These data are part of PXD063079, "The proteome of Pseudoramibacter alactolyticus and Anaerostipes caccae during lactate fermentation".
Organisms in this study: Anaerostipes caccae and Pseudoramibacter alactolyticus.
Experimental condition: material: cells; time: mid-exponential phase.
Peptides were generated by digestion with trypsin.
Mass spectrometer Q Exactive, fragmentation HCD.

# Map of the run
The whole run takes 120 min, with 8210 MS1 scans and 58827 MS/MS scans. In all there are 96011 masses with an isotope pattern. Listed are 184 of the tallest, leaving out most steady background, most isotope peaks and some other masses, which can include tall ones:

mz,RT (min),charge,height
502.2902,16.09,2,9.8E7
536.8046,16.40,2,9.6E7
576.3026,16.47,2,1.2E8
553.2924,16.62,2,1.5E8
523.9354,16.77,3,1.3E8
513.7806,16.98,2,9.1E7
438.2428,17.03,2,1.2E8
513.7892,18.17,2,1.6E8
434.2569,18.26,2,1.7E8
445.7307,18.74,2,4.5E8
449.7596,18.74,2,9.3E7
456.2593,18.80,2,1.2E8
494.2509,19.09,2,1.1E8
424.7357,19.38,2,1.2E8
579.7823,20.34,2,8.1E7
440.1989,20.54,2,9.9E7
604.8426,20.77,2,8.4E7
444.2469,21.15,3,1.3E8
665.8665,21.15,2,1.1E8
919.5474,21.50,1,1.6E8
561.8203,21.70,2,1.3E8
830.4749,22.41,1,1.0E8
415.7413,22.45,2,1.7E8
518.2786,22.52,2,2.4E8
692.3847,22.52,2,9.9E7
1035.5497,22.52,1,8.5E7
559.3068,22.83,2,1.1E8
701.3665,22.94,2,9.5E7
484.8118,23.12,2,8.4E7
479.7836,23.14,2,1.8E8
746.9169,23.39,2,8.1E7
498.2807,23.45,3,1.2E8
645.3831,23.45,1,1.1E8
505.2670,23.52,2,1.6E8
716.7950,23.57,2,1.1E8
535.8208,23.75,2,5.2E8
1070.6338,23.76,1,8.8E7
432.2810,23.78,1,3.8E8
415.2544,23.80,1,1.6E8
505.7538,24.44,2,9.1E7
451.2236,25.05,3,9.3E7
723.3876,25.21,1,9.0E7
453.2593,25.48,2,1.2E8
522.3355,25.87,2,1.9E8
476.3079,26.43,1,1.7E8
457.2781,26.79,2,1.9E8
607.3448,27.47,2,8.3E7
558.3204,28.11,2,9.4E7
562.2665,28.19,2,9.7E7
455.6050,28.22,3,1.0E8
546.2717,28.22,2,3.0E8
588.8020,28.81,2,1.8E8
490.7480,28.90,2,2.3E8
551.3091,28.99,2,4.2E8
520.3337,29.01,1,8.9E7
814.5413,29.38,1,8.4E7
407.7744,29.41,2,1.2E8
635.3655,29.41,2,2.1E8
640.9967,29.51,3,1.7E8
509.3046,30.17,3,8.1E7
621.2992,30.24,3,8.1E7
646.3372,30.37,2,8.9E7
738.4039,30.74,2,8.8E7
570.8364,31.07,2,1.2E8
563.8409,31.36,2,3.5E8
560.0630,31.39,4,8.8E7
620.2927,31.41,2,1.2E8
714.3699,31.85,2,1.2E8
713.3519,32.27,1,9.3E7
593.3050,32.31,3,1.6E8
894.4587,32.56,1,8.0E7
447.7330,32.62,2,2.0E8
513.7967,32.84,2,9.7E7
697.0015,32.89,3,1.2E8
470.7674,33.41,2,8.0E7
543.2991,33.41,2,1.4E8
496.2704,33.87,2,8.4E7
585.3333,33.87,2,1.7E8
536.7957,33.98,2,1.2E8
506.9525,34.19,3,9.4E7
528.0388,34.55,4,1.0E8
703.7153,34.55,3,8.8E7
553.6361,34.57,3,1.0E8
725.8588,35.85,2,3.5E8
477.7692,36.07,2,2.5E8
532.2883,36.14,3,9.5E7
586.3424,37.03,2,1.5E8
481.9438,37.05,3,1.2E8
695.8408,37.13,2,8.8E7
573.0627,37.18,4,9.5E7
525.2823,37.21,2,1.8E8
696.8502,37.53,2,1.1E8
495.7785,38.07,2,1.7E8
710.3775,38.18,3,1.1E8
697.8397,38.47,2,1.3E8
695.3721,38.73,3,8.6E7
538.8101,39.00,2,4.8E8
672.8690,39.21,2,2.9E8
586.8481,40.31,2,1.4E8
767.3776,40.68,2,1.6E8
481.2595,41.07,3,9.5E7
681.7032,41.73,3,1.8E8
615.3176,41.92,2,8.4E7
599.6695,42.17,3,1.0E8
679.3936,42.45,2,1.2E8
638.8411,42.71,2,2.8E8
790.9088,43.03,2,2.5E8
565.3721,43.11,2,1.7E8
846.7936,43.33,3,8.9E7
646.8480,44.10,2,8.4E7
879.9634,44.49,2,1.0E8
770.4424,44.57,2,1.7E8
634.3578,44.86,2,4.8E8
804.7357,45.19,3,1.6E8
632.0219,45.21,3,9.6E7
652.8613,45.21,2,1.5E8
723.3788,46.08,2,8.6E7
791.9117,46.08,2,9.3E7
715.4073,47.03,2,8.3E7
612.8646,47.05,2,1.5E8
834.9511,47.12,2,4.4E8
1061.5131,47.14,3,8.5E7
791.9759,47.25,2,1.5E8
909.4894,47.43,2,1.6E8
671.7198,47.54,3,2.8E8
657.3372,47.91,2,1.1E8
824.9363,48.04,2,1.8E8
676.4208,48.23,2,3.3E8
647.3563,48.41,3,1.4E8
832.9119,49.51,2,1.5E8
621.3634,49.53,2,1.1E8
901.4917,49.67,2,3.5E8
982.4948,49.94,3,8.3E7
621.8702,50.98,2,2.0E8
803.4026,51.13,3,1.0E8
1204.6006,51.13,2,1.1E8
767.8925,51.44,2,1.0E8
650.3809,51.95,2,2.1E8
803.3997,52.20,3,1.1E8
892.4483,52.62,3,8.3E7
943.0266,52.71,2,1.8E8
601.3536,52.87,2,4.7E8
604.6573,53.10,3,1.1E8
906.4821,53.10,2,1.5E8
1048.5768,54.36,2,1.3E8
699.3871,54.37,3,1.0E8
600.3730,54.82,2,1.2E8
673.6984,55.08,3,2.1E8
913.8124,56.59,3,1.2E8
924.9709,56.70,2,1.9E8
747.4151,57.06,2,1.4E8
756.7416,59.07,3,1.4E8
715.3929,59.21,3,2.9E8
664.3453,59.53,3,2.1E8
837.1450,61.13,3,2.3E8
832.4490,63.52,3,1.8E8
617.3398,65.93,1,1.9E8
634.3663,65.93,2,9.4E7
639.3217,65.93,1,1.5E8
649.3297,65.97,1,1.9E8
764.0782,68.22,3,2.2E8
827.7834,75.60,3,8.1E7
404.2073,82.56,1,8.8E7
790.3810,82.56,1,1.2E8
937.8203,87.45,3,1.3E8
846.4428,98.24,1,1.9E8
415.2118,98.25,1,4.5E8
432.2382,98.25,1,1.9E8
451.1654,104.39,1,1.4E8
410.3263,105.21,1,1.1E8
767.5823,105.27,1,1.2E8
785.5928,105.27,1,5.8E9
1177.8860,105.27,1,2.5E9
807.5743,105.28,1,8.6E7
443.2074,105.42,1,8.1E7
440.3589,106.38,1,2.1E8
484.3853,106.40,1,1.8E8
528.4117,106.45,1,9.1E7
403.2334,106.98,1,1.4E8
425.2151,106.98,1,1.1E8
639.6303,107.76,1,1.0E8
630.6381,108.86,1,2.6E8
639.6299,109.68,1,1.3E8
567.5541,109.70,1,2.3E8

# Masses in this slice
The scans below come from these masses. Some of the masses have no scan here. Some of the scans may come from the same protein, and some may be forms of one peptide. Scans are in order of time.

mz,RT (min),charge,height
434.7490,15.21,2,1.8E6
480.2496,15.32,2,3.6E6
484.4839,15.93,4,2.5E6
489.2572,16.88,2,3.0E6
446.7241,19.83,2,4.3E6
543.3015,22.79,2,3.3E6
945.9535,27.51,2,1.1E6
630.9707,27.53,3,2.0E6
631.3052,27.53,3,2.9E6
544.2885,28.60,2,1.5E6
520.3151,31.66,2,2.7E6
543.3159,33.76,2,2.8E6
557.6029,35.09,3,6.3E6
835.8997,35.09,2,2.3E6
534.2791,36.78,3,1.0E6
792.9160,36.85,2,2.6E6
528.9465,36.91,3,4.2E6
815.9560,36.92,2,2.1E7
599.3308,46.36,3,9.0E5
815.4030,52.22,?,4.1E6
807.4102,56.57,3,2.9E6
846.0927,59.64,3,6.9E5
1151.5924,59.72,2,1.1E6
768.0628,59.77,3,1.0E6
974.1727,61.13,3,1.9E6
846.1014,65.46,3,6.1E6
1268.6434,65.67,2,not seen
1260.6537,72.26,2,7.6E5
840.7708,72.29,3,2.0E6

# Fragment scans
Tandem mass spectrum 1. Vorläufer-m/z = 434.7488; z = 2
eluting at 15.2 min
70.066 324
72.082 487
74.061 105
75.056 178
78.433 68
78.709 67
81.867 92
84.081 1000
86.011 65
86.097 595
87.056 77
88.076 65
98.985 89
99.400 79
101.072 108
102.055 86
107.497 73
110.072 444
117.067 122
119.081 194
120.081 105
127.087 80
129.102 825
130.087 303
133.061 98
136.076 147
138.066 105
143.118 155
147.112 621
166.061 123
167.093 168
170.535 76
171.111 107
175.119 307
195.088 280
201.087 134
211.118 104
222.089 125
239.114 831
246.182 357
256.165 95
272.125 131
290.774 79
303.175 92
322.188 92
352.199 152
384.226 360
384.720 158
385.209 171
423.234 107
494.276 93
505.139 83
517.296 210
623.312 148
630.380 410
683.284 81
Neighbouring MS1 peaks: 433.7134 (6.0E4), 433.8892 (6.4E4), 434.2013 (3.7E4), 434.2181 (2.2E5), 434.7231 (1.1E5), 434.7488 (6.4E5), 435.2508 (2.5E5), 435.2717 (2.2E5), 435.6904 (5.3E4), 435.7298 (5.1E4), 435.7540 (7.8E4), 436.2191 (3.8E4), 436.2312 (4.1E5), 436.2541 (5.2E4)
Identified fragments: imm. K-NH3 84.081; b2 239.114; y1-H2O 129.102; y1 147.112; imm. L/I 86.097; imm. V 72.082; imm. H 110.072; y6 630.380; y7 2+ 384.226; y2 246.182; y1-NH3 130.087; y5 517.296; int. LAAE 385.209; b3 352.199; b6 623.312; int. AE 201.087; int. AAE 272.125; b4 423.234; a1 74.061; a2 211.118; int. LAA 256.165; b5 494.276; int. HLA 322.188; imm. E 102.055
Ranking: {"THLAAEVK": 0.99}

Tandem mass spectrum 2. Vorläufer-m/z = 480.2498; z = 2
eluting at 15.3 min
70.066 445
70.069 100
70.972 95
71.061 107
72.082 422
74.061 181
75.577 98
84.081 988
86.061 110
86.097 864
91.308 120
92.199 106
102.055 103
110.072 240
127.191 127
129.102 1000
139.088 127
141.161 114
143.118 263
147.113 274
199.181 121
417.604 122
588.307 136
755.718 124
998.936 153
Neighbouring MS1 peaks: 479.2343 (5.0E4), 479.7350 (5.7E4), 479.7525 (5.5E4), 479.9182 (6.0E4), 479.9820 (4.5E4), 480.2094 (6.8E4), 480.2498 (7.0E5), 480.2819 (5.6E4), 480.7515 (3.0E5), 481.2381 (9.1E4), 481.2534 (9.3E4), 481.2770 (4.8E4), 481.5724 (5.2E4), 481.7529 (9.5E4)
Identified fragments: none
Ranking: no reliable match

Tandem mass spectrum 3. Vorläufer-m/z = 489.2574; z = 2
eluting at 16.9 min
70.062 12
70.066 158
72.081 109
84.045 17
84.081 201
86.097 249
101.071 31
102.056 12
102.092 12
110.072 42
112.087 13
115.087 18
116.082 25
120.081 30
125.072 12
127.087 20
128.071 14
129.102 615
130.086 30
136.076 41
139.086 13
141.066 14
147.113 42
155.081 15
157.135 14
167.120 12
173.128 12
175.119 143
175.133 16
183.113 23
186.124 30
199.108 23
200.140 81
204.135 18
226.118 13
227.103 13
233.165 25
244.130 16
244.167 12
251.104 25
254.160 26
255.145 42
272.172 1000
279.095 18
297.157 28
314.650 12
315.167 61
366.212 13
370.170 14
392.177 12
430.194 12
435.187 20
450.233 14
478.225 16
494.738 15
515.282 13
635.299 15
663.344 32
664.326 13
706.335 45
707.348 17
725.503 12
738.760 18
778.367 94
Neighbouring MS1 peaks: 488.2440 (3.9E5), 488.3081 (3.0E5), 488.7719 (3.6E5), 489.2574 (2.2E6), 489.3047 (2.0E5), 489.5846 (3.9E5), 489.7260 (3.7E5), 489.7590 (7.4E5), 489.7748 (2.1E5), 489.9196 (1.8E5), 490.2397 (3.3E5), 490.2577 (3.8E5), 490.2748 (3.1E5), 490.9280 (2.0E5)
Identified fragments: y2 272.172; imm. L/I 86.097; imm. K-NH3 84.081; imm. P 70.066; y1 175.119; y6 778.367; b2 200.140; b3 315.167; b6 706.335; y2-NH3 255.145; imm. Y 136.076; y5 663.344; b3-H2O 297.157; y2-H2O 254.160; int. DY-CO 251.104; b2-NH3 183.113; int. DY 279.095; int. KD 244.130; b4 478.225; y3-NH3 370.170; a4 450.233; imm. R-NH3 112.087
Ranking: {"AKDYIDPR": 0.98}

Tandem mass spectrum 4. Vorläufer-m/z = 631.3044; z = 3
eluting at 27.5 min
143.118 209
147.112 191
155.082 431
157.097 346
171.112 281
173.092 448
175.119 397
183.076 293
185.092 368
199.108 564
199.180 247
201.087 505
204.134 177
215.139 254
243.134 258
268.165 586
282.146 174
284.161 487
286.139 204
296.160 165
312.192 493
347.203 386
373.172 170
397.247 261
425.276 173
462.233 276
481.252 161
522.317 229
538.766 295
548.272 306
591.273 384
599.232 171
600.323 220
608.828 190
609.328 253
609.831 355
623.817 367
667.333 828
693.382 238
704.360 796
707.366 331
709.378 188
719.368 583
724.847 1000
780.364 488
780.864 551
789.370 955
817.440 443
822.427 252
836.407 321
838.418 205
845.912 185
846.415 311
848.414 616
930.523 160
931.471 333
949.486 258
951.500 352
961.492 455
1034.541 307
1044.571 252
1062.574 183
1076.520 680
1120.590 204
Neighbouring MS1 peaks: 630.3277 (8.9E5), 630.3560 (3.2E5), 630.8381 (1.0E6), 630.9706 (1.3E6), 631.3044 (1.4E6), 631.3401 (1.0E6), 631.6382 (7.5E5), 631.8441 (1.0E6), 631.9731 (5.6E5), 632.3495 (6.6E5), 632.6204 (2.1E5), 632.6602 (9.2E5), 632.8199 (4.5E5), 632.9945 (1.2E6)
Identified fragments: y13 2+ 724.847; y14 2+ 789.370; y12 2+ 667.333; y9 1076.520; y7 848.414; y6 719.368; y14-NH3 2+ 780.864; b2 201.087; y14-H2O 2+ 780.364; y8 961.492; a2 173.092; y1 175.119; y3 347.203; y5 591.273; y11 2+ 623.817; y15 2+ isotope 846.415; y9 2+ 538.766; b2-H2O 183.076; int. GL 171.112; y4 462.233; int. IE 243.134; int. IE-CO 215.139; int. GL-CO 143.118; int. GLD 286.139; y15 2+ 845.912; int. KED 373.172; b3-H2O 296.160; y8 2+ 481.252
Ranking: {"EAIEDSGLDLEKEDTAR selected as M+1": 0.99}

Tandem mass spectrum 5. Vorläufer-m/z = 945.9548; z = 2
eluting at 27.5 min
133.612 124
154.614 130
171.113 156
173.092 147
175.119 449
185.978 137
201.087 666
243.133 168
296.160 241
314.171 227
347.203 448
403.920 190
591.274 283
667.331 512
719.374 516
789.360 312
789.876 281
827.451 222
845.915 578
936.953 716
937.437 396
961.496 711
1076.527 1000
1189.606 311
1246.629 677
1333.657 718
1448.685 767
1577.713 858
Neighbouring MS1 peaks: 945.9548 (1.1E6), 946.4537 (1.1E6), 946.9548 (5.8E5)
Identified fragments: y9 1076.527; y13 1448.685; y12 1333.657; parent-H2O 2+ 936.953; y8 961.496; y11 1246.629; b2 201.087; y15 2+ 845.915; y6 719.374; y12 2+ 667.331; y1 175.119; y3 347.203; parent-NH3 2+ 937.437; y14 2+ 789.360; y10 1189.606; y5 591.274; b3-H2O 296.160; b3 314.171; int. IE 243.133; int. GL 171.113; a2 173.092
Ranking: {"EAIEDSGLDLEKEDTAR": 0.99}

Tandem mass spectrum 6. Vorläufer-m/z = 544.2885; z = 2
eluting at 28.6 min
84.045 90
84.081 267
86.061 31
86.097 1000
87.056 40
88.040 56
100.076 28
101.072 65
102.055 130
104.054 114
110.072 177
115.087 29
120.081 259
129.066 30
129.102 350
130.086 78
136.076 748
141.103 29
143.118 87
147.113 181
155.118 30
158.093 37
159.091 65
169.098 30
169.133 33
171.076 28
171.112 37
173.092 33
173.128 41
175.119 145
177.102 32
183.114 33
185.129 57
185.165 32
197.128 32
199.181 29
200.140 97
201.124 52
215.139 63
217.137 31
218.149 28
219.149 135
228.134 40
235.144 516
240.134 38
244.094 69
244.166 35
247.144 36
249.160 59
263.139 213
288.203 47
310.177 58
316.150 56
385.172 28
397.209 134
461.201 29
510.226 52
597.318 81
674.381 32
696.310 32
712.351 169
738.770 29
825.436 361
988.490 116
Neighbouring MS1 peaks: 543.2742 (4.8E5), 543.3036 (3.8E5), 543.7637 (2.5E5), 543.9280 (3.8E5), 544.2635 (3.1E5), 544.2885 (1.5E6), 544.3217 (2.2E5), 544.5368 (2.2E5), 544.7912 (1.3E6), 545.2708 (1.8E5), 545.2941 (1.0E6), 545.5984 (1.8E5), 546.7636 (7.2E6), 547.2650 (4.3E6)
Identified fragments: imm. L/I 86.097; imm. Y 136.076; a2 235.144; y7 825.436; y1-H2O 129.102; imm. K-NH3 84.081; b2 263.139; y1 147.113; y6 712.351; y3 397.209; y8 988.490; y5 597.318; y1-NH3 130.086; y2 310.177; int. IDS 316.150; imm. D 88.040; int. SL 201.124; int. SL-CO 173.128; int. SL-H2O 183.114
Ranking: {"VYIDSLSYK": 0.99}

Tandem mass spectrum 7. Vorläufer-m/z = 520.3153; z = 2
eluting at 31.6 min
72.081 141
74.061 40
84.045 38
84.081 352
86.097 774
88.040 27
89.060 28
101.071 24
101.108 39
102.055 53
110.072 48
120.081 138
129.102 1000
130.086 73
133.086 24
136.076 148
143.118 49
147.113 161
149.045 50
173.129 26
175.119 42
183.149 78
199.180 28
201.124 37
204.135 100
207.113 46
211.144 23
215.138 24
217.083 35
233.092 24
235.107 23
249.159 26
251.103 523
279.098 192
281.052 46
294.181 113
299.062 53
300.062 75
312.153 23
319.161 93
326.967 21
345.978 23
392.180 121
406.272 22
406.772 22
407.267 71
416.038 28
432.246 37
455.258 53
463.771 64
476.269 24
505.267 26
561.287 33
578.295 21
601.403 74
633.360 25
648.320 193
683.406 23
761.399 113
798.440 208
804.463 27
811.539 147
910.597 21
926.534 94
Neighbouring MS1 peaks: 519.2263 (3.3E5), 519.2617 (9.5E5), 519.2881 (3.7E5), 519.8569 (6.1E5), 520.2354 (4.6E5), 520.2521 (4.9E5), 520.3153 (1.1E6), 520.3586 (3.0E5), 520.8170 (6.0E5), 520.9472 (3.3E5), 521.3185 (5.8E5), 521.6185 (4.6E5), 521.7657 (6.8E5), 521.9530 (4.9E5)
Identified fragments: y1-H2O 129.102; imm. L/I 86.097; imm. K-NH3 84.081; y6 798.440; y1 147.113; imm. Y 136.076; imm. F 120.081; int. DYI 392.180; y2 294.181; y7 926.534; y1-NH3 130.086; y3 407.267; y7 2+ 463.771; y7-NH3 2+ 455.258; imm. K 101.108; imm. D 88.040; int. DYIL 505.267; b5 633.360; y5 683.406
Ranking: {"IKDYILFK": 0.99}

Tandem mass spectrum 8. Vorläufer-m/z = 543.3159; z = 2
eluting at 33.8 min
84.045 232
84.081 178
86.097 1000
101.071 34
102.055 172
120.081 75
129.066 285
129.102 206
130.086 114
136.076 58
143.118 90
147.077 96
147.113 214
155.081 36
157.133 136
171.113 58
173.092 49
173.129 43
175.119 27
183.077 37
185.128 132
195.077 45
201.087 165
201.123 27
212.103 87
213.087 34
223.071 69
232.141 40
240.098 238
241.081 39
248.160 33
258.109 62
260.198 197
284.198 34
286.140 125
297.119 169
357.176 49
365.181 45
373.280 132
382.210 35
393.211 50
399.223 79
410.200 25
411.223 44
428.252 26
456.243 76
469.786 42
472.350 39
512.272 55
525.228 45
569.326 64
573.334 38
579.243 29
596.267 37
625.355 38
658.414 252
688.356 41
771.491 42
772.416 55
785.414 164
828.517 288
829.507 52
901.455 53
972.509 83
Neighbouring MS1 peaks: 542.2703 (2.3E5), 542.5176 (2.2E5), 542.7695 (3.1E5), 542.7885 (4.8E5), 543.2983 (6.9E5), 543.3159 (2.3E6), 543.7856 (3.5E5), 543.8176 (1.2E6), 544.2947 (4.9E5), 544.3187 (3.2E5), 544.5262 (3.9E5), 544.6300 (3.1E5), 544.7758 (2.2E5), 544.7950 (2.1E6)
Identified fragments: imm. L/I 86.097; y8 828.517; y6 658.414; b2-H2O 240.098; imm. E-H2O 84.045; y1 147.113; y1-H2O 129.102; y2 260.198; imm. K-NH3 84.081; a1 102.055; b3-H2O 297.119; y3 373.280; int. GLD 286.140; y1-NH3 130.086; int. GL-CO 143.118; int. LDAV 399.223; b2 258.109; int. GL 171.113; int. GLDA 357.176; b5-H2O 525.228; y9-H2O 2+ 469.786; y7 771.491; b2-NH3 241.081; y4 472.350; b6-H2O 596.267; int. AVI 284.198; imm. Q 101.071; b4-H2O 410.200
Ranking: {"EQGLDAVILK": 0.99}
Another precursor seems to contribute: IAEFLTYTK, 2+, precursor 543.30. Ions: b2 185.128; y2 248.160; y3 411.223; y4 512.272; y5 625.355; y8 972.509

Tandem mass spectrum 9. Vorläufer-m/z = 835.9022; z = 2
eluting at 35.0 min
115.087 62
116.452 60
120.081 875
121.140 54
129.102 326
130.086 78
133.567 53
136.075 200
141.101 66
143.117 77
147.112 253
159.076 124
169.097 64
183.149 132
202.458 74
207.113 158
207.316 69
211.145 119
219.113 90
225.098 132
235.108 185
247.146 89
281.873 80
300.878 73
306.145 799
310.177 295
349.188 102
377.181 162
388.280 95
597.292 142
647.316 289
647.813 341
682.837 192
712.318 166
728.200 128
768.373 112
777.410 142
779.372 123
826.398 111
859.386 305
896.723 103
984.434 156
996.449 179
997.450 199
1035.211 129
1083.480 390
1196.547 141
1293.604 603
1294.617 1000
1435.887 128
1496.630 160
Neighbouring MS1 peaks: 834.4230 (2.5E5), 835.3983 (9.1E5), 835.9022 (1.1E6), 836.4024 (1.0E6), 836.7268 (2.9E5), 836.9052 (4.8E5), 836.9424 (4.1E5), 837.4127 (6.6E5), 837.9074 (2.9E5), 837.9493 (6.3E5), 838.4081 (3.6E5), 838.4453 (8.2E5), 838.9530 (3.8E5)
Identified fragments: y11 isotope 1294.617; imm. F 120.081; b3 306.145; y11 1293.604; y9 1083.480; y11 2+ isotope 647.813; y1-H2O 129.102; y7 859.386; y2 310.177; y11 2+ 647.316; y1 147.112; imm. Y 136.075; y8 isotope 997.450; y12 2+ 682.837; y8 996.449; y6 712.318; b4 377.181; y5 597.292; y10 1196.547; int. SH 225.098; int. PI-CO 183.149; b2 159.076; int. PI 211.145; parent-H2O 2+ 826.398; a4 349.188; int. FA 219.113; y1-NH3 130.086; int. AP 169.097
Ranking: {"TGFAPISHFDASEYK selected as M+1": 0.99}

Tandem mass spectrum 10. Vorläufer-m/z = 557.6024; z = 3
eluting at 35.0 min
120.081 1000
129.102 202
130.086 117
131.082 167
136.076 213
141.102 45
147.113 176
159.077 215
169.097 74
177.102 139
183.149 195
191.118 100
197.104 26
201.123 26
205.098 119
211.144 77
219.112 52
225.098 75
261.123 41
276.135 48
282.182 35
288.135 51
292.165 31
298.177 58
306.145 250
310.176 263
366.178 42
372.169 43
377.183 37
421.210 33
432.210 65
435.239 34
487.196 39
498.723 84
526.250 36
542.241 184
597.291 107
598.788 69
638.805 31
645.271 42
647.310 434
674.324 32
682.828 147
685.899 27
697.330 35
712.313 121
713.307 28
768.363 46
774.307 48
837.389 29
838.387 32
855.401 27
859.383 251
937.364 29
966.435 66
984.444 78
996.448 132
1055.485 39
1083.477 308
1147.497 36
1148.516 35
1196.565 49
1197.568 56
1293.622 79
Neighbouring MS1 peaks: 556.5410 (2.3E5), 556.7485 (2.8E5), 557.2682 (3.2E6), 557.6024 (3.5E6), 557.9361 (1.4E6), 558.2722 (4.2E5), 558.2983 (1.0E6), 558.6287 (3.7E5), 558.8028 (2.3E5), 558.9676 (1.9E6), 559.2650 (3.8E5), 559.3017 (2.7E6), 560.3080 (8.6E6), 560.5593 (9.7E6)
Identified fragments: imm. F 120.081; y11 2+ 647.310; y9 1083.477; y2 310.176; y7 859.383; b3 306.145; b2 159.077; imm. Y 136.076; y1-H2O 129.102; int. PI-CO 183.149; y9 2+ 542.241; y1 147.113; a2 131.082; y12 2+ 682.828; int. GF-CO 177.102; y8 996.448; y6 712.313; int. GF 205.098; y1-NH3 130.086; y5 597.291; int. FA-CO 191.118; y8 2+ 498.723; y11 1293.622; int. PI 211.144; int. SH 225.098; int. AP 169.097; y10 2+ 598.788; int. PIS 298.177; y10 isotope 1197.568; int. FA 219.112; b3-H2O 288.135; y10 1196.565; int. GFA 276.135; int. AP-CO 141.102; int. SHF 372.169; int. SHFD 487.196; b10-H2O 1055.485; b4 377.183; y4 526.250; int. API 282.182; int. PISHFD 697.330; int. PISH 435.239; y3-H2O 421.210; y12-NH3 2+ 674.324; y11-NH3 2+ 638.805; y2-H2O 292.165; int. IS 201.123; int. SH-CO 197.104
Ranking: {"TGFAPISHFDASEYK selected as M+1": 0.99}

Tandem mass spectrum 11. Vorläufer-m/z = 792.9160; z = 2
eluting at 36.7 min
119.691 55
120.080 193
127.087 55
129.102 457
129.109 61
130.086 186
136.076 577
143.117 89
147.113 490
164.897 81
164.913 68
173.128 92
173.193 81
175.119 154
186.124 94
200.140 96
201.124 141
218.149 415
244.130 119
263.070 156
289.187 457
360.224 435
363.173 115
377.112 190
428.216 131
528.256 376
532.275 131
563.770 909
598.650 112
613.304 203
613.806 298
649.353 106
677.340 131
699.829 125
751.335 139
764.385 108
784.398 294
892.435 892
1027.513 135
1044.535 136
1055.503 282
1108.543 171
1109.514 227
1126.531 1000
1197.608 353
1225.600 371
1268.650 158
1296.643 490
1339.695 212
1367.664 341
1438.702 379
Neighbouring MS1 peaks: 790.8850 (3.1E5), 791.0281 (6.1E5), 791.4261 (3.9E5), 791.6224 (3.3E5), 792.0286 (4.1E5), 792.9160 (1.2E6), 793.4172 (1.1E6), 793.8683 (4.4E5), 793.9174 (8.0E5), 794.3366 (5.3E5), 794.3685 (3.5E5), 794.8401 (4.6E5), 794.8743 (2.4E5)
Identified fragments: b9 1126.531; b9 2+ 563.770; b7 892.435; imm. Y 136.076; y1 147.113; b11 1296.643; y1-H2O 129.102; y3 289.187; y4 360.224; y2 218.149; b13 1438.702; b8 2+ 528.256; b10 1225.600; a10 1197.608; b12 1367.664; b10 2+ isotope 613.806; parent-NH3 2+ 784.398; b8 1055.503; b9-NH3 1109.514; b10 2+ 613.304; imm. F 120.080; y1-NH3 130.086; a11 1268.650; y2-NH3 201.124; b5 677.340; b6 764.385; y12 2+ 649.353; y2-H2O 200.140
Ranking: {"RMELFSQYAVAAAK": 0.99}

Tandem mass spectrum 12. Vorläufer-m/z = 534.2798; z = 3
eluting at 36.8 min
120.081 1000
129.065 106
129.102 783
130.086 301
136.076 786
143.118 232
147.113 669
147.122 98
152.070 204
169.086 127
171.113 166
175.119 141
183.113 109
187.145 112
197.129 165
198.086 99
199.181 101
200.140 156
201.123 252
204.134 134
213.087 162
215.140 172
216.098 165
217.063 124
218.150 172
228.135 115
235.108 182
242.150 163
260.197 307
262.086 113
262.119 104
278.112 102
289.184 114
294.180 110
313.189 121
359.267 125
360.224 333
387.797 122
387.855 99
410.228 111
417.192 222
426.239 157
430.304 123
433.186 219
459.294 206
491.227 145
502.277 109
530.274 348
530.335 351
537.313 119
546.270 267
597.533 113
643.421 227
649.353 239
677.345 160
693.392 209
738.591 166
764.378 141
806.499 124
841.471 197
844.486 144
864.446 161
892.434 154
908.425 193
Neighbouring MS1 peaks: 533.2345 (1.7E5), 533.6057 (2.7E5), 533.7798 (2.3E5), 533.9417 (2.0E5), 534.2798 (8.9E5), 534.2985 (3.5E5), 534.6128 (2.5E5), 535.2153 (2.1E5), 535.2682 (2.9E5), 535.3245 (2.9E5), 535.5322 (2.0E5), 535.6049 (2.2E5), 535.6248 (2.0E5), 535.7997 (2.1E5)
Against scan 11, this peptide measures about 16.00 Da heavier. Shared peaks include scan 11's y1, y2, y3 and y4. Moved by the same mass: scan 11's b7 to 908.425.
Identified fragments: imm. F 120.081; imm. Y 136.076; y1-H2O 129.102; y1 147.113; y6 530.335; y4 360.224; y1-NH3 130.086; b4 546.270; y2-NH3 201.123; int. AV-CO 143.118; b3 433.186; y7 693.392; y5 459.294; b7 908.425; int. FS 235.108; y2 218.150; int. AV 171.113; int. SQ 216.098; int. AVA 242.150; y2-H2O 200.140; int. AVAA 313.189; y3 289.184; int. SQ-H2O 198.086
Ranking: {"RM[+15.9949]ELFSQYAVAAAK": 0.99}

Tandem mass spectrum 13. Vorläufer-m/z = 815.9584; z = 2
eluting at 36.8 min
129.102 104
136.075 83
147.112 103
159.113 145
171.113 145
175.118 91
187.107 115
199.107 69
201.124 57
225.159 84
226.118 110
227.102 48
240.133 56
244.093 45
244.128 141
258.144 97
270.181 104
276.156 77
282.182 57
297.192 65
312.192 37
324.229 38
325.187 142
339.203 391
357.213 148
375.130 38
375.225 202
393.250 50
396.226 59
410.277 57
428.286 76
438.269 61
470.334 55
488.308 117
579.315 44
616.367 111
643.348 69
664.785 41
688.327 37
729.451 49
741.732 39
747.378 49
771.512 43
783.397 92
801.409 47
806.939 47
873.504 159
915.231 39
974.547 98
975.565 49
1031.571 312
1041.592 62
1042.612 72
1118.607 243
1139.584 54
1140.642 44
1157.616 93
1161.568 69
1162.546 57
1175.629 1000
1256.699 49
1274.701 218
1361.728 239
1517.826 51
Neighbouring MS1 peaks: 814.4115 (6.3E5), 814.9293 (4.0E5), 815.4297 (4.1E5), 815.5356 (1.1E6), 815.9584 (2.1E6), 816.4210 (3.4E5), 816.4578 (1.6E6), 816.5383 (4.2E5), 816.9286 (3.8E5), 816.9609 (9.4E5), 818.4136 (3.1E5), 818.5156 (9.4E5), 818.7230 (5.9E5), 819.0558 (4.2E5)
Identified fragments: y12 1175.629; b4-H2O 339.203; y10 1031.571; y11 1118.607; y14 1361.728; y13 1274.701; y3 375.225; y8 873.504; b4 357.213; int. VS-CO 159.113; b2 171.113; int. GVS 244.128; y4 488.308; int. VS 187.107; y5 616.367; int. GVS-H2O 226.118; y1-H2O 129.102; b3 270.181; y1 147.112; y9 974.547; y2-H2O 258.144; y12-H2O 1157.616; y2 276.156; b5-H2O 438.269; int. SL 201.124; y16 1517.826; y6 729.451; y12-H2O 2+ 579.315
Ranking: {"IGVSVGSGTGSLQIVEK": 0.99}

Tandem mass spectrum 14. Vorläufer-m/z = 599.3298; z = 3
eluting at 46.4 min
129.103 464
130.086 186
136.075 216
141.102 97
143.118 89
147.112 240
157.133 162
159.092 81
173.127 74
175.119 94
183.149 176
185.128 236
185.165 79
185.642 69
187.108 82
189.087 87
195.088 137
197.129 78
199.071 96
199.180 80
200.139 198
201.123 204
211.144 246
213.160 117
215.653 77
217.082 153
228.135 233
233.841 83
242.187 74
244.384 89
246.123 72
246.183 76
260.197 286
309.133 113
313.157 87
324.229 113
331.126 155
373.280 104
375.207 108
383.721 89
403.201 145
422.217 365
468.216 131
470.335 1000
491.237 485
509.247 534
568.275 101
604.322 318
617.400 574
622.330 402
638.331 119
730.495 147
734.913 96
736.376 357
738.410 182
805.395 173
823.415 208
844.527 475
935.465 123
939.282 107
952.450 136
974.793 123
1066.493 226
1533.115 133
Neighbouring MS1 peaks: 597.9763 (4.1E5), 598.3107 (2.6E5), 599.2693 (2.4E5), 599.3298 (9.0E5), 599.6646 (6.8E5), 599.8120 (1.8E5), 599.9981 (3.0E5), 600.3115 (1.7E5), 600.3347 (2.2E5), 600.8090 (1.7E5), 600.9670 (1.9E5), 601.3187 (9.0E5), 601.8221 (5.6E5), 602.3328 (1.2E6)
Identified fragments: y4 470.335; y5 617.400; b5 509.247; b5-H2O 491.237; y7 844.527; y1-H2O 129.103; b6 622.330; b4 422.217; b7 736.376; b6-H2O 604.322; y2 260.197; int. PI 211.144; y1 147.112; int. NL 228.135; b10 1066.493; b8 823.415; int. LS 201.123; int. NL-CO 200.139; y1-NH3 130.086; int. PI-CO 183.149; b8-H2O 805.395; int. NSE 331.126; int. SE 217.082; y6 730.495; b8-H2O 2+ 403.201; b2 195.088; b9 952.450; b9-NH3 2+ 468.216; b3 309.133; int. PII 324.229; y3 373.280; int. SE-H2O 199.071; int. SE-CO 189.087; int. LS-CO 173.127; y2-H2O 242.187; b5-H2O 2+ 246.123
Ranking: {"HGNLSINSENIFPIIK": 0.99}

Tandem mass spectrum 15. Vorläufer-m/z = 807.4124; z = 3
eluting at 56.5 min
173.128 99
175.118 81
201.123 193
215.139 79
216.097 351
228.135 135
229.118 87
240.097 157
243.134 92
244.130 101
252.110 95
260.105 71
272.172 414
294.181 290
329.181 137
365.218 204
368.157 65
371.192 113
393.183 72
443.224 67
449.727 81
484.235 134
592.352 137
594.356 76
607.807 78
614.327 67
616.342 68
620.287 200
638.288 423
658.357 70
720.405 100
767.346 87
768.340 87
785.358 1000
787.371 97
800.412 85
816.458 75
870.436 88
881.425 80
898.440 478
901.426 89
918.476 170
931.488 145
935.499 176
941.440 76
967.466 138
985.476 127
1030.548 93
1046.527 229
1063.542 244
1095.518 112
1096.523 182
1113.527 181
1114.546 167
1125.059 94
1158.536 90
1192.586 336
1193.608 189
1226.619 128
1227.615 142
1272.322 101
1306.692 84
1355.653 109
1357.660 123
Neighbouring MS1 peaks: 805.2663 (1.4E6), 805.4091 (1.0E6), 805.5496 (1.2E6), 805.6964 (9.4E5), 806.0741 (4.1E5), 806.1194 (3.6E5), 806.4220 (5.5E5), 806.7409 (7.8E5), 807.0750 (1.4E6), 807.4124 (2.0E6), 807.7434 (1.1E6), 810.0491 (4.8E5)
Identified fragments: b7 785.358; b8 898.440; b6 638.288; int. SQ 216.097; y10 1192.586; y2 294.181; y9 1063.542; y9-NH3 1046.527; y3 365.218; b6-H2O 620.287; int. IS 201.123; b10-H2O isotope 1096.523; b10 1113.527; y8 935.499; y8-NH3 918.476; b11 isotope 1227.615; b9-H2O 967.466; y5 592.352; int. ISQ 329.181; int. NI 228.135; b9-H2O 2+ 484.235; b11 1226.619; b9 985.476; int. QLE 371.192; b10-H2O 1095.518; b12 1355.653; y6 720.405; int. IS-CO 173.128; b2 252.110; int. LE 243.134; b7-NH3 768.340; int. ID 229.118; b7-H2O 767.346; b8 2+ 449.727; b8-NH3 881.425; int. LE-CO 215.139; b7 2+ 393.183; int. SQNL 443.224
Ranking: {"HNIDSAFISQLEQQSQNLAFK selected as M+2": 0.99}

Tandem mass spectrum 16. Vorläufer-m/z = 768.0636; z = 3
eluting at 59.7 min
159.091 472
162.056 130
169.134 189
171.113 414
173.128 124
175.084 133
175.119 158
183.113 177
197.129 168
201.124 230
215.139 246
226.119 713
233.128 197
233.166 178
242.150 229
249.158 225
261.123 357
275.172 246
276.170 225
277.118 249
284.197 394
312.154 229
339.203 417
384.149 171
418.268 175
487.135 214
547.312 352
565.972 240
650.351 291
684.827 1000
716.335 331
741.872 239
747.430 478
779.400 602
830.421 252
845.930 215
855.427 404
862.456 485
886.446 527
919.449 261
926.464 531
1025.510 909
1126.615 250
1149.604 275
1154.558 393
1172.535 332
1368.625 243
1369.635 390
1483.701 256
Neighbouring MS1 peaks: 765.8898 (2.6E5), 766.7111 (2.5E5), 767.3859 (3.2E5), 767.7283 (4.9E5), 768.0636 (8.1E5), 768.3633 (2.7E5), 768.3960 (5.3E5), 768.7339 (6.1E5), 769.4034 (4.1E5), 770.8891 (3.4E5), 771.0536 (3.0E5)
Identified fragments: y9 1025.510; y8 862.456; y7 747.430; int. PQI 339.203; b2 171.113; b3 284.197; y10 1154.558; y12 1369.635; y5 547.312; y16-NH3 2+ 919.449; y13 2+ 741.872; y4-NH3 2+ 201.124; y4 418.268
Ranking: {"GILYFPQINTEYDSIEGTIK selected as M+1": 0.99}

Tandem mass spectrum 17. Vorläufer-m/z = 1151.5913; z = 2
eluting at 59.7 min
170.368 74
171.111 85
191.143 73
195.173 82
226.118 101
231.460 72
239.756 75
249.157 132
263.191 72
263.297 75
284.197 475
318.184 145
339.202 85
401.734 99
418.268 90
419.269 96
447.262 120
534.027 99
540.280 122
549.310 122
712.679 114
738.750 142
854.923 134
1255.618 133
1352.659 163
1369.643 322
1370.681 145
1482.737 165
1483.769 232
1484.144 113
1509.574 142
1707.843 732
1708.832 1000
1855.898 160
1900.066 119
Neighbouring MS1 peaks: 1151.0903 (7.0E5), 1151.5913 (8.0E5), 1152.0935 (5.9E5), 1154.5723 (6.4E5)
Identified fragments: y15 isotope 1708.832; y15 1707.843; b3 284.197; y12 1369.643; y13 1482.737; y11 1255.618; b4 447.262; a4 419.269; y4 418.268; b2 171.111; int. PQI 339.202
Ranking: {"GILYFPQINTEYDSIEGTIK selected as M+1": 0.65, "GILYFPQ[+0.9840]INTEYDSIEGTIK": 0.20}
Either deamidation, or the instrument picked a heavier isotope.

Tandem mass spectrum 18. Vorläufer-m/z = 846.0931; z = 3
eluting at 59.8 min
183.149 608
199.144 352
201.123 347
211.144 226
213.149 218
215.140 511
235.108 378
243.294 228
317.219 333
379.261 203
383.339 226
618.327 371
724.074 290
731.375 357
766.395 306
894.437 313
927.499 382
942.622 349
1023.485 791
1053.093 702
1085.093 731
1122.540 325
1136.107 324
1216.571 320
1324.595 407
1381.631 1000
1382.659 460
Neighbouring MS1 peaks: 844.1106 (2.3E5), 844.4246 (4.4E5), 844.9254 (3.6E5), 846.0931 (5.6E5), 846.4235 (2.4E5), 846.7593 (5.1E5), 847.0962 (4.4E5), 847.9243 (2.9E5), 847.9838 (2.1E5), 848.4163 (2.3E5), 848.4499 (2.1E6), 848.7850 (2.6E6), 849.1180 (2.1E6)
Identified fragments: y12 1381.631; y8 1023.485; int. PI-CO 183.149; int. IT 215.140; y11 1324.595; b10-H2O 927.499; y5 618.327; b8 731.375; b2 199.144; int. VT 201.123; y3 317.219; y9 1122.540; y7 894.437; int. PI 211.144
Ranking: {"VVVTGM[+15.9949]GAITPIGN[+0.9840]SVEEFWDGIK": 0.90}

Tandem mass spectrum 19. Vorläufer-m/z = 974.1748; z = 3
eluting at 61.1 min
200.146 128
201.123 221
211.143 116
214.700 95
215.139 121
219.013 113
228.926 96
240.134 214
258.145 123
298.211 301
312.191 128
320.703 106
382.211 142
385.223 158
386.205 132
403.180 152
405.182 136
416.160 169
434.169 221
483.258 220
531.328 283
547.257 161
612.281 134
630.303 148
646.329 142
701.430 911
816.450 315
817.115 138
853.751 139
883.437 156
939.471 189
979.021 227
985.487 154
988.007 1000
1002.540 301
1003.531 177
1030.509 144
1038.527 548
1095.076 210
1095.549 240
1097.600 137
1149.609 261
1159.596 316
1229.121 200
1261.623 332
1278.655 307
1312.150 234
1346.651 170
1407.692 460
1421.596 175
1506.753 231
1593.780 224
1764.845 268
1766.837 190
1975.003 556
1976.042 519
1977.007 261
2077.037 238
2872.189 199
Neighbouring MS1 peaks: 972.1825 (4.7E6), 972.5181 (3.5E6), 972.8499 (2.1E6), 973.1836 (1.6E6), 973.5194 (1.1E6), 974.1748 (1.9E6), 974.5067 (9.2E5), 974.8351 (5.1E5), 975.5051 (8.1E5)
Identified fragments: y17 2+ 988.007; y6 701.430; y17 1975.003; y18 2+ 1038.527; y11 1407.692; y10-NH3 1261.623; y7 816.450; y10 1278.655; b3 298.211; y8 1002.540; y4 531.328; y15 1764.845; y9 1149.609; y12 1506.753; y13 1593.780; int. VT 201.123; y19 2+ 1095.076; y16 2+ 939.471; y3-H2O 385.223; int. PIGN 382.211; int. VTGM[+15.9949] 405.182; y3-NH3 386.205; int. ITP 312.191; y2-NH3 258.145; int. IT 215.139; int. PI 211.143
Ranking: {"VVVTGM[+15.9949]GAITPIGNSVEEFWDGIKQQK selected as M+1": 0.99}

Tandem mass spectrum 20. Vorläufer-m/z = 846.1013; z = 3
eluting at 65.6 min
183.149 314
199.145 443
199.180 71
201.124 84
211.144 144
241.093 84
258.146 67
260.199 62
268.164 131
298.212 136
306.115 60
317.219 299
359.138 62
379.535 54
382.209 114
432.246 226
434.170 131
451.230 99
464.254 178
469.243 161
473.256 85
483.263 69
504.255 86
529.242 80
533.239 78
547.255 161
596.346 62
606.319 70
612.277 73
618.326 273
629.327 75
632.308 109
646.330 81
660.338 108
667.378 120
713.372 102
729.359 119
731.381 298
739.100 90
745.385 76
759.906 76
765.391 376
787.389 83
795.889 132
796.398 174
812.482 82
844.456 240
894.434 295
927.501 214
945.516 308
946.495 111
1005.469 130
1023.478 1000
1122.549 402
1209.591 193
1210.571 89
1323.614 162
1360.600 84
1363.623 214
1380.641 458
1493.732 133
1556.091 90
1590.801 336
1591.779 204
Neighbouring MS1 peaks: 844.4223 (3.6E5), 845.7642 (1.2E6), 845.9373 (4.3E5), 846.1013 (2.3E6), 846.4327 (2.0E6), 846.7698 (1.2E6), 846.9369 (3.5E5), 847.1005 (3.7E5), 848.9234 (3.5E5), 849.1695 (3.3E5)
Identified fragments: y8 1023.478; y12 1380.641; b2 199.145; y9 1122.549; y6 765.391; y14 1590.801; int. PI-CO 183.149; b10 945.516; y3 317.219; b8 731.381; y7 894.434; y5 618.326; b9 844.456; y4 432.246; y12-NH3 1363.623; b10-H2O 927.501; y10 1209.591; y14 2+ isotope 796.398; y11 1323.614; int. PIGNS 469.243; int. PI 211.144; b3 298.212; y13 1493.732; y14 2+ 795.889; int. PIG 268.164; y8-H2O 1005.469; b8-CH4SO 667.378; int. PIGN 382.209; b7 660.338; b8-H2O 713.372; int. VT 201.124; y14-NH3 2+ 787.389; int. VTG 258.146; y2 260.199; int. WDG 359.138; b7-CH4SO 596.346; int. TGM[+15.9949] 306.115
Ranking: {"VVVTGM[+15.9949]GAITPIGNSVEEFWDGIK selected as M+1": 0.99}

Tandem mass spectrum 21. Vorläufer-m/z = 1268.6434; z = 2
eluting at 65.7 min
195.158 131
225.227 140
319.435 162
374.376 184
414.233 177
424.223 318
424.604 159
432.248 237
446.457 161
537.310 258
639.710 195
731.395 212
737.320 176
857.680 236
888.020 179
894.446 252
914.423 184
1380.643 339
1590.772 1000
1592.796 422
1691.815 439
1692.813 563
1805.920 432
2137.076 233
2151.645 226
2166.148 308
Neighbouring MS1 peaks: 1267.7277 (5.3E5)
Identified fragments: y14 1590.772; y15 isotope 1692.813; y15 1691.815; y12 1380.643; y7 894.446; y4 432.248; y4-H2O 414.233
Ranking: {"VVVTGM[+15.9949]GAITPIGNSVEEFWDGIK selected as M+1": 0.60}

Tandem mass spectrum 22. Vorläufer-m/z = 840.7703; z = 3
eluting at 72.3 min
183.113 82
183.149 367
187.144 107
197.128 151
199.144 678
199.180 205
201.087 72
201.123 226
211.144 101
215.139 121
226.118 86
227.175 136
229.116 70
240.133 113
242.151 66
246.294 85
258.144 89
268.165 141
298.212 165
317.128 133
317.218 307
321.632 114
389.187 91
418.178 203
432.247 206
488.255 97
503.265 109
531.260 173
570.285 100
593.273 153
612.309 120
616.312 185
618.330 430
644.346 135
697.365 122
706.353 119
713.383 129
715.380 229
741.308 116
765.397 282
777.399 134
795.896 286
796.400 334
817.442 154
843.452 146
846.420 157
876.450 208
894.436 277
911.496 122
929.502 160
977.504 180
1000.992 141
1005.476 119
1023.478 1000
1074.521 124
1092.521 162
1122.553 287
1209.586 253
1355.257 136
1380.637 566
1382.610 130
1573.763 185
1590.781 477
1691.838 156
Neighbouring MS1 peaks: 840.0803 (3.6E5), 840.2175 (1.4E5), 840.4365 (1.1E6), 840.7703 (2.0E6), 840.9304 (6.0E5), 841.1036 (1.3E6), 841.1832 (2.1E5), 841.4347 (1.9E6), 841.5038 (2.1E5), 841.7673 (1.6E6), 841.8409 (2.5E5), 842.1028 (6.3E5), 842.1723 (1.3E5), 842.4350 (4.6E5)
Identified fragments: y8 1023.478; b2 199.144; y12 1380.637; y14 1590.781; y5 618.330; int. PI-CO 183.149; y14 2+ isotope 796.400; y3 317.218; y9 1122.553; y14 2+ 795.896; y6 765.397; y7 894.436; y10 1209.586; b8 715.380; int. VT 201.123; y4 432.247; y14-NH3 1573.763; b3 298.212; b10 929.502; y15 2+ 846.420; y15 1691.838; int. IT-H2O 197.128; int. PIG 268.165; b7 644.346; int. GMGA 317.128; b10-H2O 911.496; b8-H2O 697.365; int. IT 215.139; y8-H2O 1005.476; int. VTG-H2O 240.133; int. IT-CO 187.144; int. PI 211.144; int. VTGM 389.187; int. VTG 258.144; int. VT-H2O 183.113; int. GAI 242.151
Ranking: {"VVVTGMGAITPIGNSVEEFWDGIK selected as M+1": 0.99}

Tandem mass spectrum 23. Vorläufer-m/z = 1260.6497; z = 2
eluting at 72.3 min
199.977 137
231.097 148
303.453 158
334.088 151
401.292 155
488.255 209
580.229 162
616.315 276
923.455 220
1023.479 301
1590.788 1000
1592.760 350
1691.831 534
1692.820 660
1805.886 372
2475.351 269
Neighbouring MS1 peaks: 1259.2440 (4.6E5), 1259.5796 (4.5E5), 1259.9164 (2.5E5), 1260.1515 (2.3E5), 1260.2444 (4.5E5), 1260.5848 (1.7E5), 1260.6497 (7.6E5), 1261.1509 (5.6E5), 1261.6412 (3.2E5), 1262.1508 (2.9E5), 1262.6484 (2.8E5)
Identified fragments: y14 1590.788; y15 1691.831; y8 1023.479
Ranking: {"VVVTGMGAITPIGNSVEEFWDGIK selected as M+1": 0.60}

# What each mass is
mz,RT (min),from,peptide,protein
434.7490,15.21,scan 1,THLAAEVK,fabF
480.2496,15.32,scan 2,not assigned,-
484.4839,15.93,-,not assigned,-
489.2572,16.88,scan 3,AKDYIDPR,fabF
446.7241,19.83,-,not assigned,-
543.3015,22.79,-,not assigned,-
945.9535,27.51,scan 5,EAIEDSGLDLEKEDTAR,fabF
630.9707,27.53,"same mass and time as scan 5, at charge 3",EAIEDSGLDLEKEDTAR,fabF
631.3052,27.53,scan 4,EAIEDSGLDLEKEDTAR selected as M+1,fabF
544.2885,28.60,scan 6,VYIDSLSYK,Hsp90 protein (B0MBQ0)
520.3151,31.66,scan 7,IKDYILFK,Hsp90 protein (B0MBQ0)
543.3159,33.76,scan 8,EQGLDAVILK,Hsp90 protein (B0MBQ0)
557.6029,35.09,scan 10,TGFAPISHFDASEYK selected as M+1,fabF
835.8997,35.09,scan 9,TGFAPISHFDASEYK selected as M+1,fabF
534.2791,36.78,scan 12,RM[+15.9949]ELFSQYAVAAAK,fabF
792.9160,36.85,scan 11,RMELFSQYAVAAAK,fabF
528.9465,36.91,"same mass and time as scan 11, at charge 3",RMELFSQYAVAAAK,fabF
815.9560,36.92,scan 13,IGVSVGSGTGSLQIVEK,fabF
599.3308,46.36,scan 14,HGNLSINSENIFPIIK,Hsp90 protein (B0MBQ0)
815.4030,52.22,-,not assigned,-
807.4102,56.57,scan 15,HNIDSAFISQLEQQSQNLAFK selected as M+2,Hsp90 protein (B0MBQ0)
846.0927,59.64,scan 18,VVVTGM[+15.9949]GAITPIGN[+0.9840]SVEEFWDGIK,fabF
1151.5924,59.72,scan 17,GILYFPQINTEYDSIEGTIK selected as M+1 (uncertain),Hsp90 protein (B0MBQ0)
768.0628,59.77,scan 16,GILYFPQINTEYDSIEGTIK selected as M+1,Hsp90 protein (B0MBQ0)
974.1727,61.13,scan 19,VVVTGM[+15.9949]GAITPIGNSVEEFWDGIKQQK selected as M+1,fabF
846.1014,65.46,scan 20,VVVTGM[+15.9949]GAITPIGNSVEEFWDGIK selected as M+1,fabF
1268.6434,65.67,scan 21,VVVTGM[+15.9949]GAITPIGNSVEEFWDGIK selected as M+1 (uncertain),"fabF, if the peptide is right"
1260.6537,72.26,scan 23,VVVTGMGAITPIGNSVEEFWDGIK selected as M+1 (uncertain),"fabF, if the peptide is right"
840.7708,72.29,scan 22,VVVTGMGAITPIGNSVEEFWDGIK selected as M+1,fabF

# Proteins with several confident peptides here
- Scans 1, 3, 4, 5, 9, 10, 11, 12, 13, 18, 19, 20 and 22: 8 peptides of 3-oxoacyl-[acyl-carrier-protein] synthase 2 (fabF, B0MI42, Anaerostipes caccae). These scans cover residues 7-56, 60-67 and 71-118 of its 414 residues. Scans 21 and 23 may belong here too.
- Scans 6, 7, 8, 14, 15, 16 and 17: 6 peptides of Hsp90 protein (ANACAC_01070, B0MBQ0, Anaerostipes caccae). These scans cover residues 5-20, 135-143, 320-339, 437-444 and 487-517 of its 663 residues.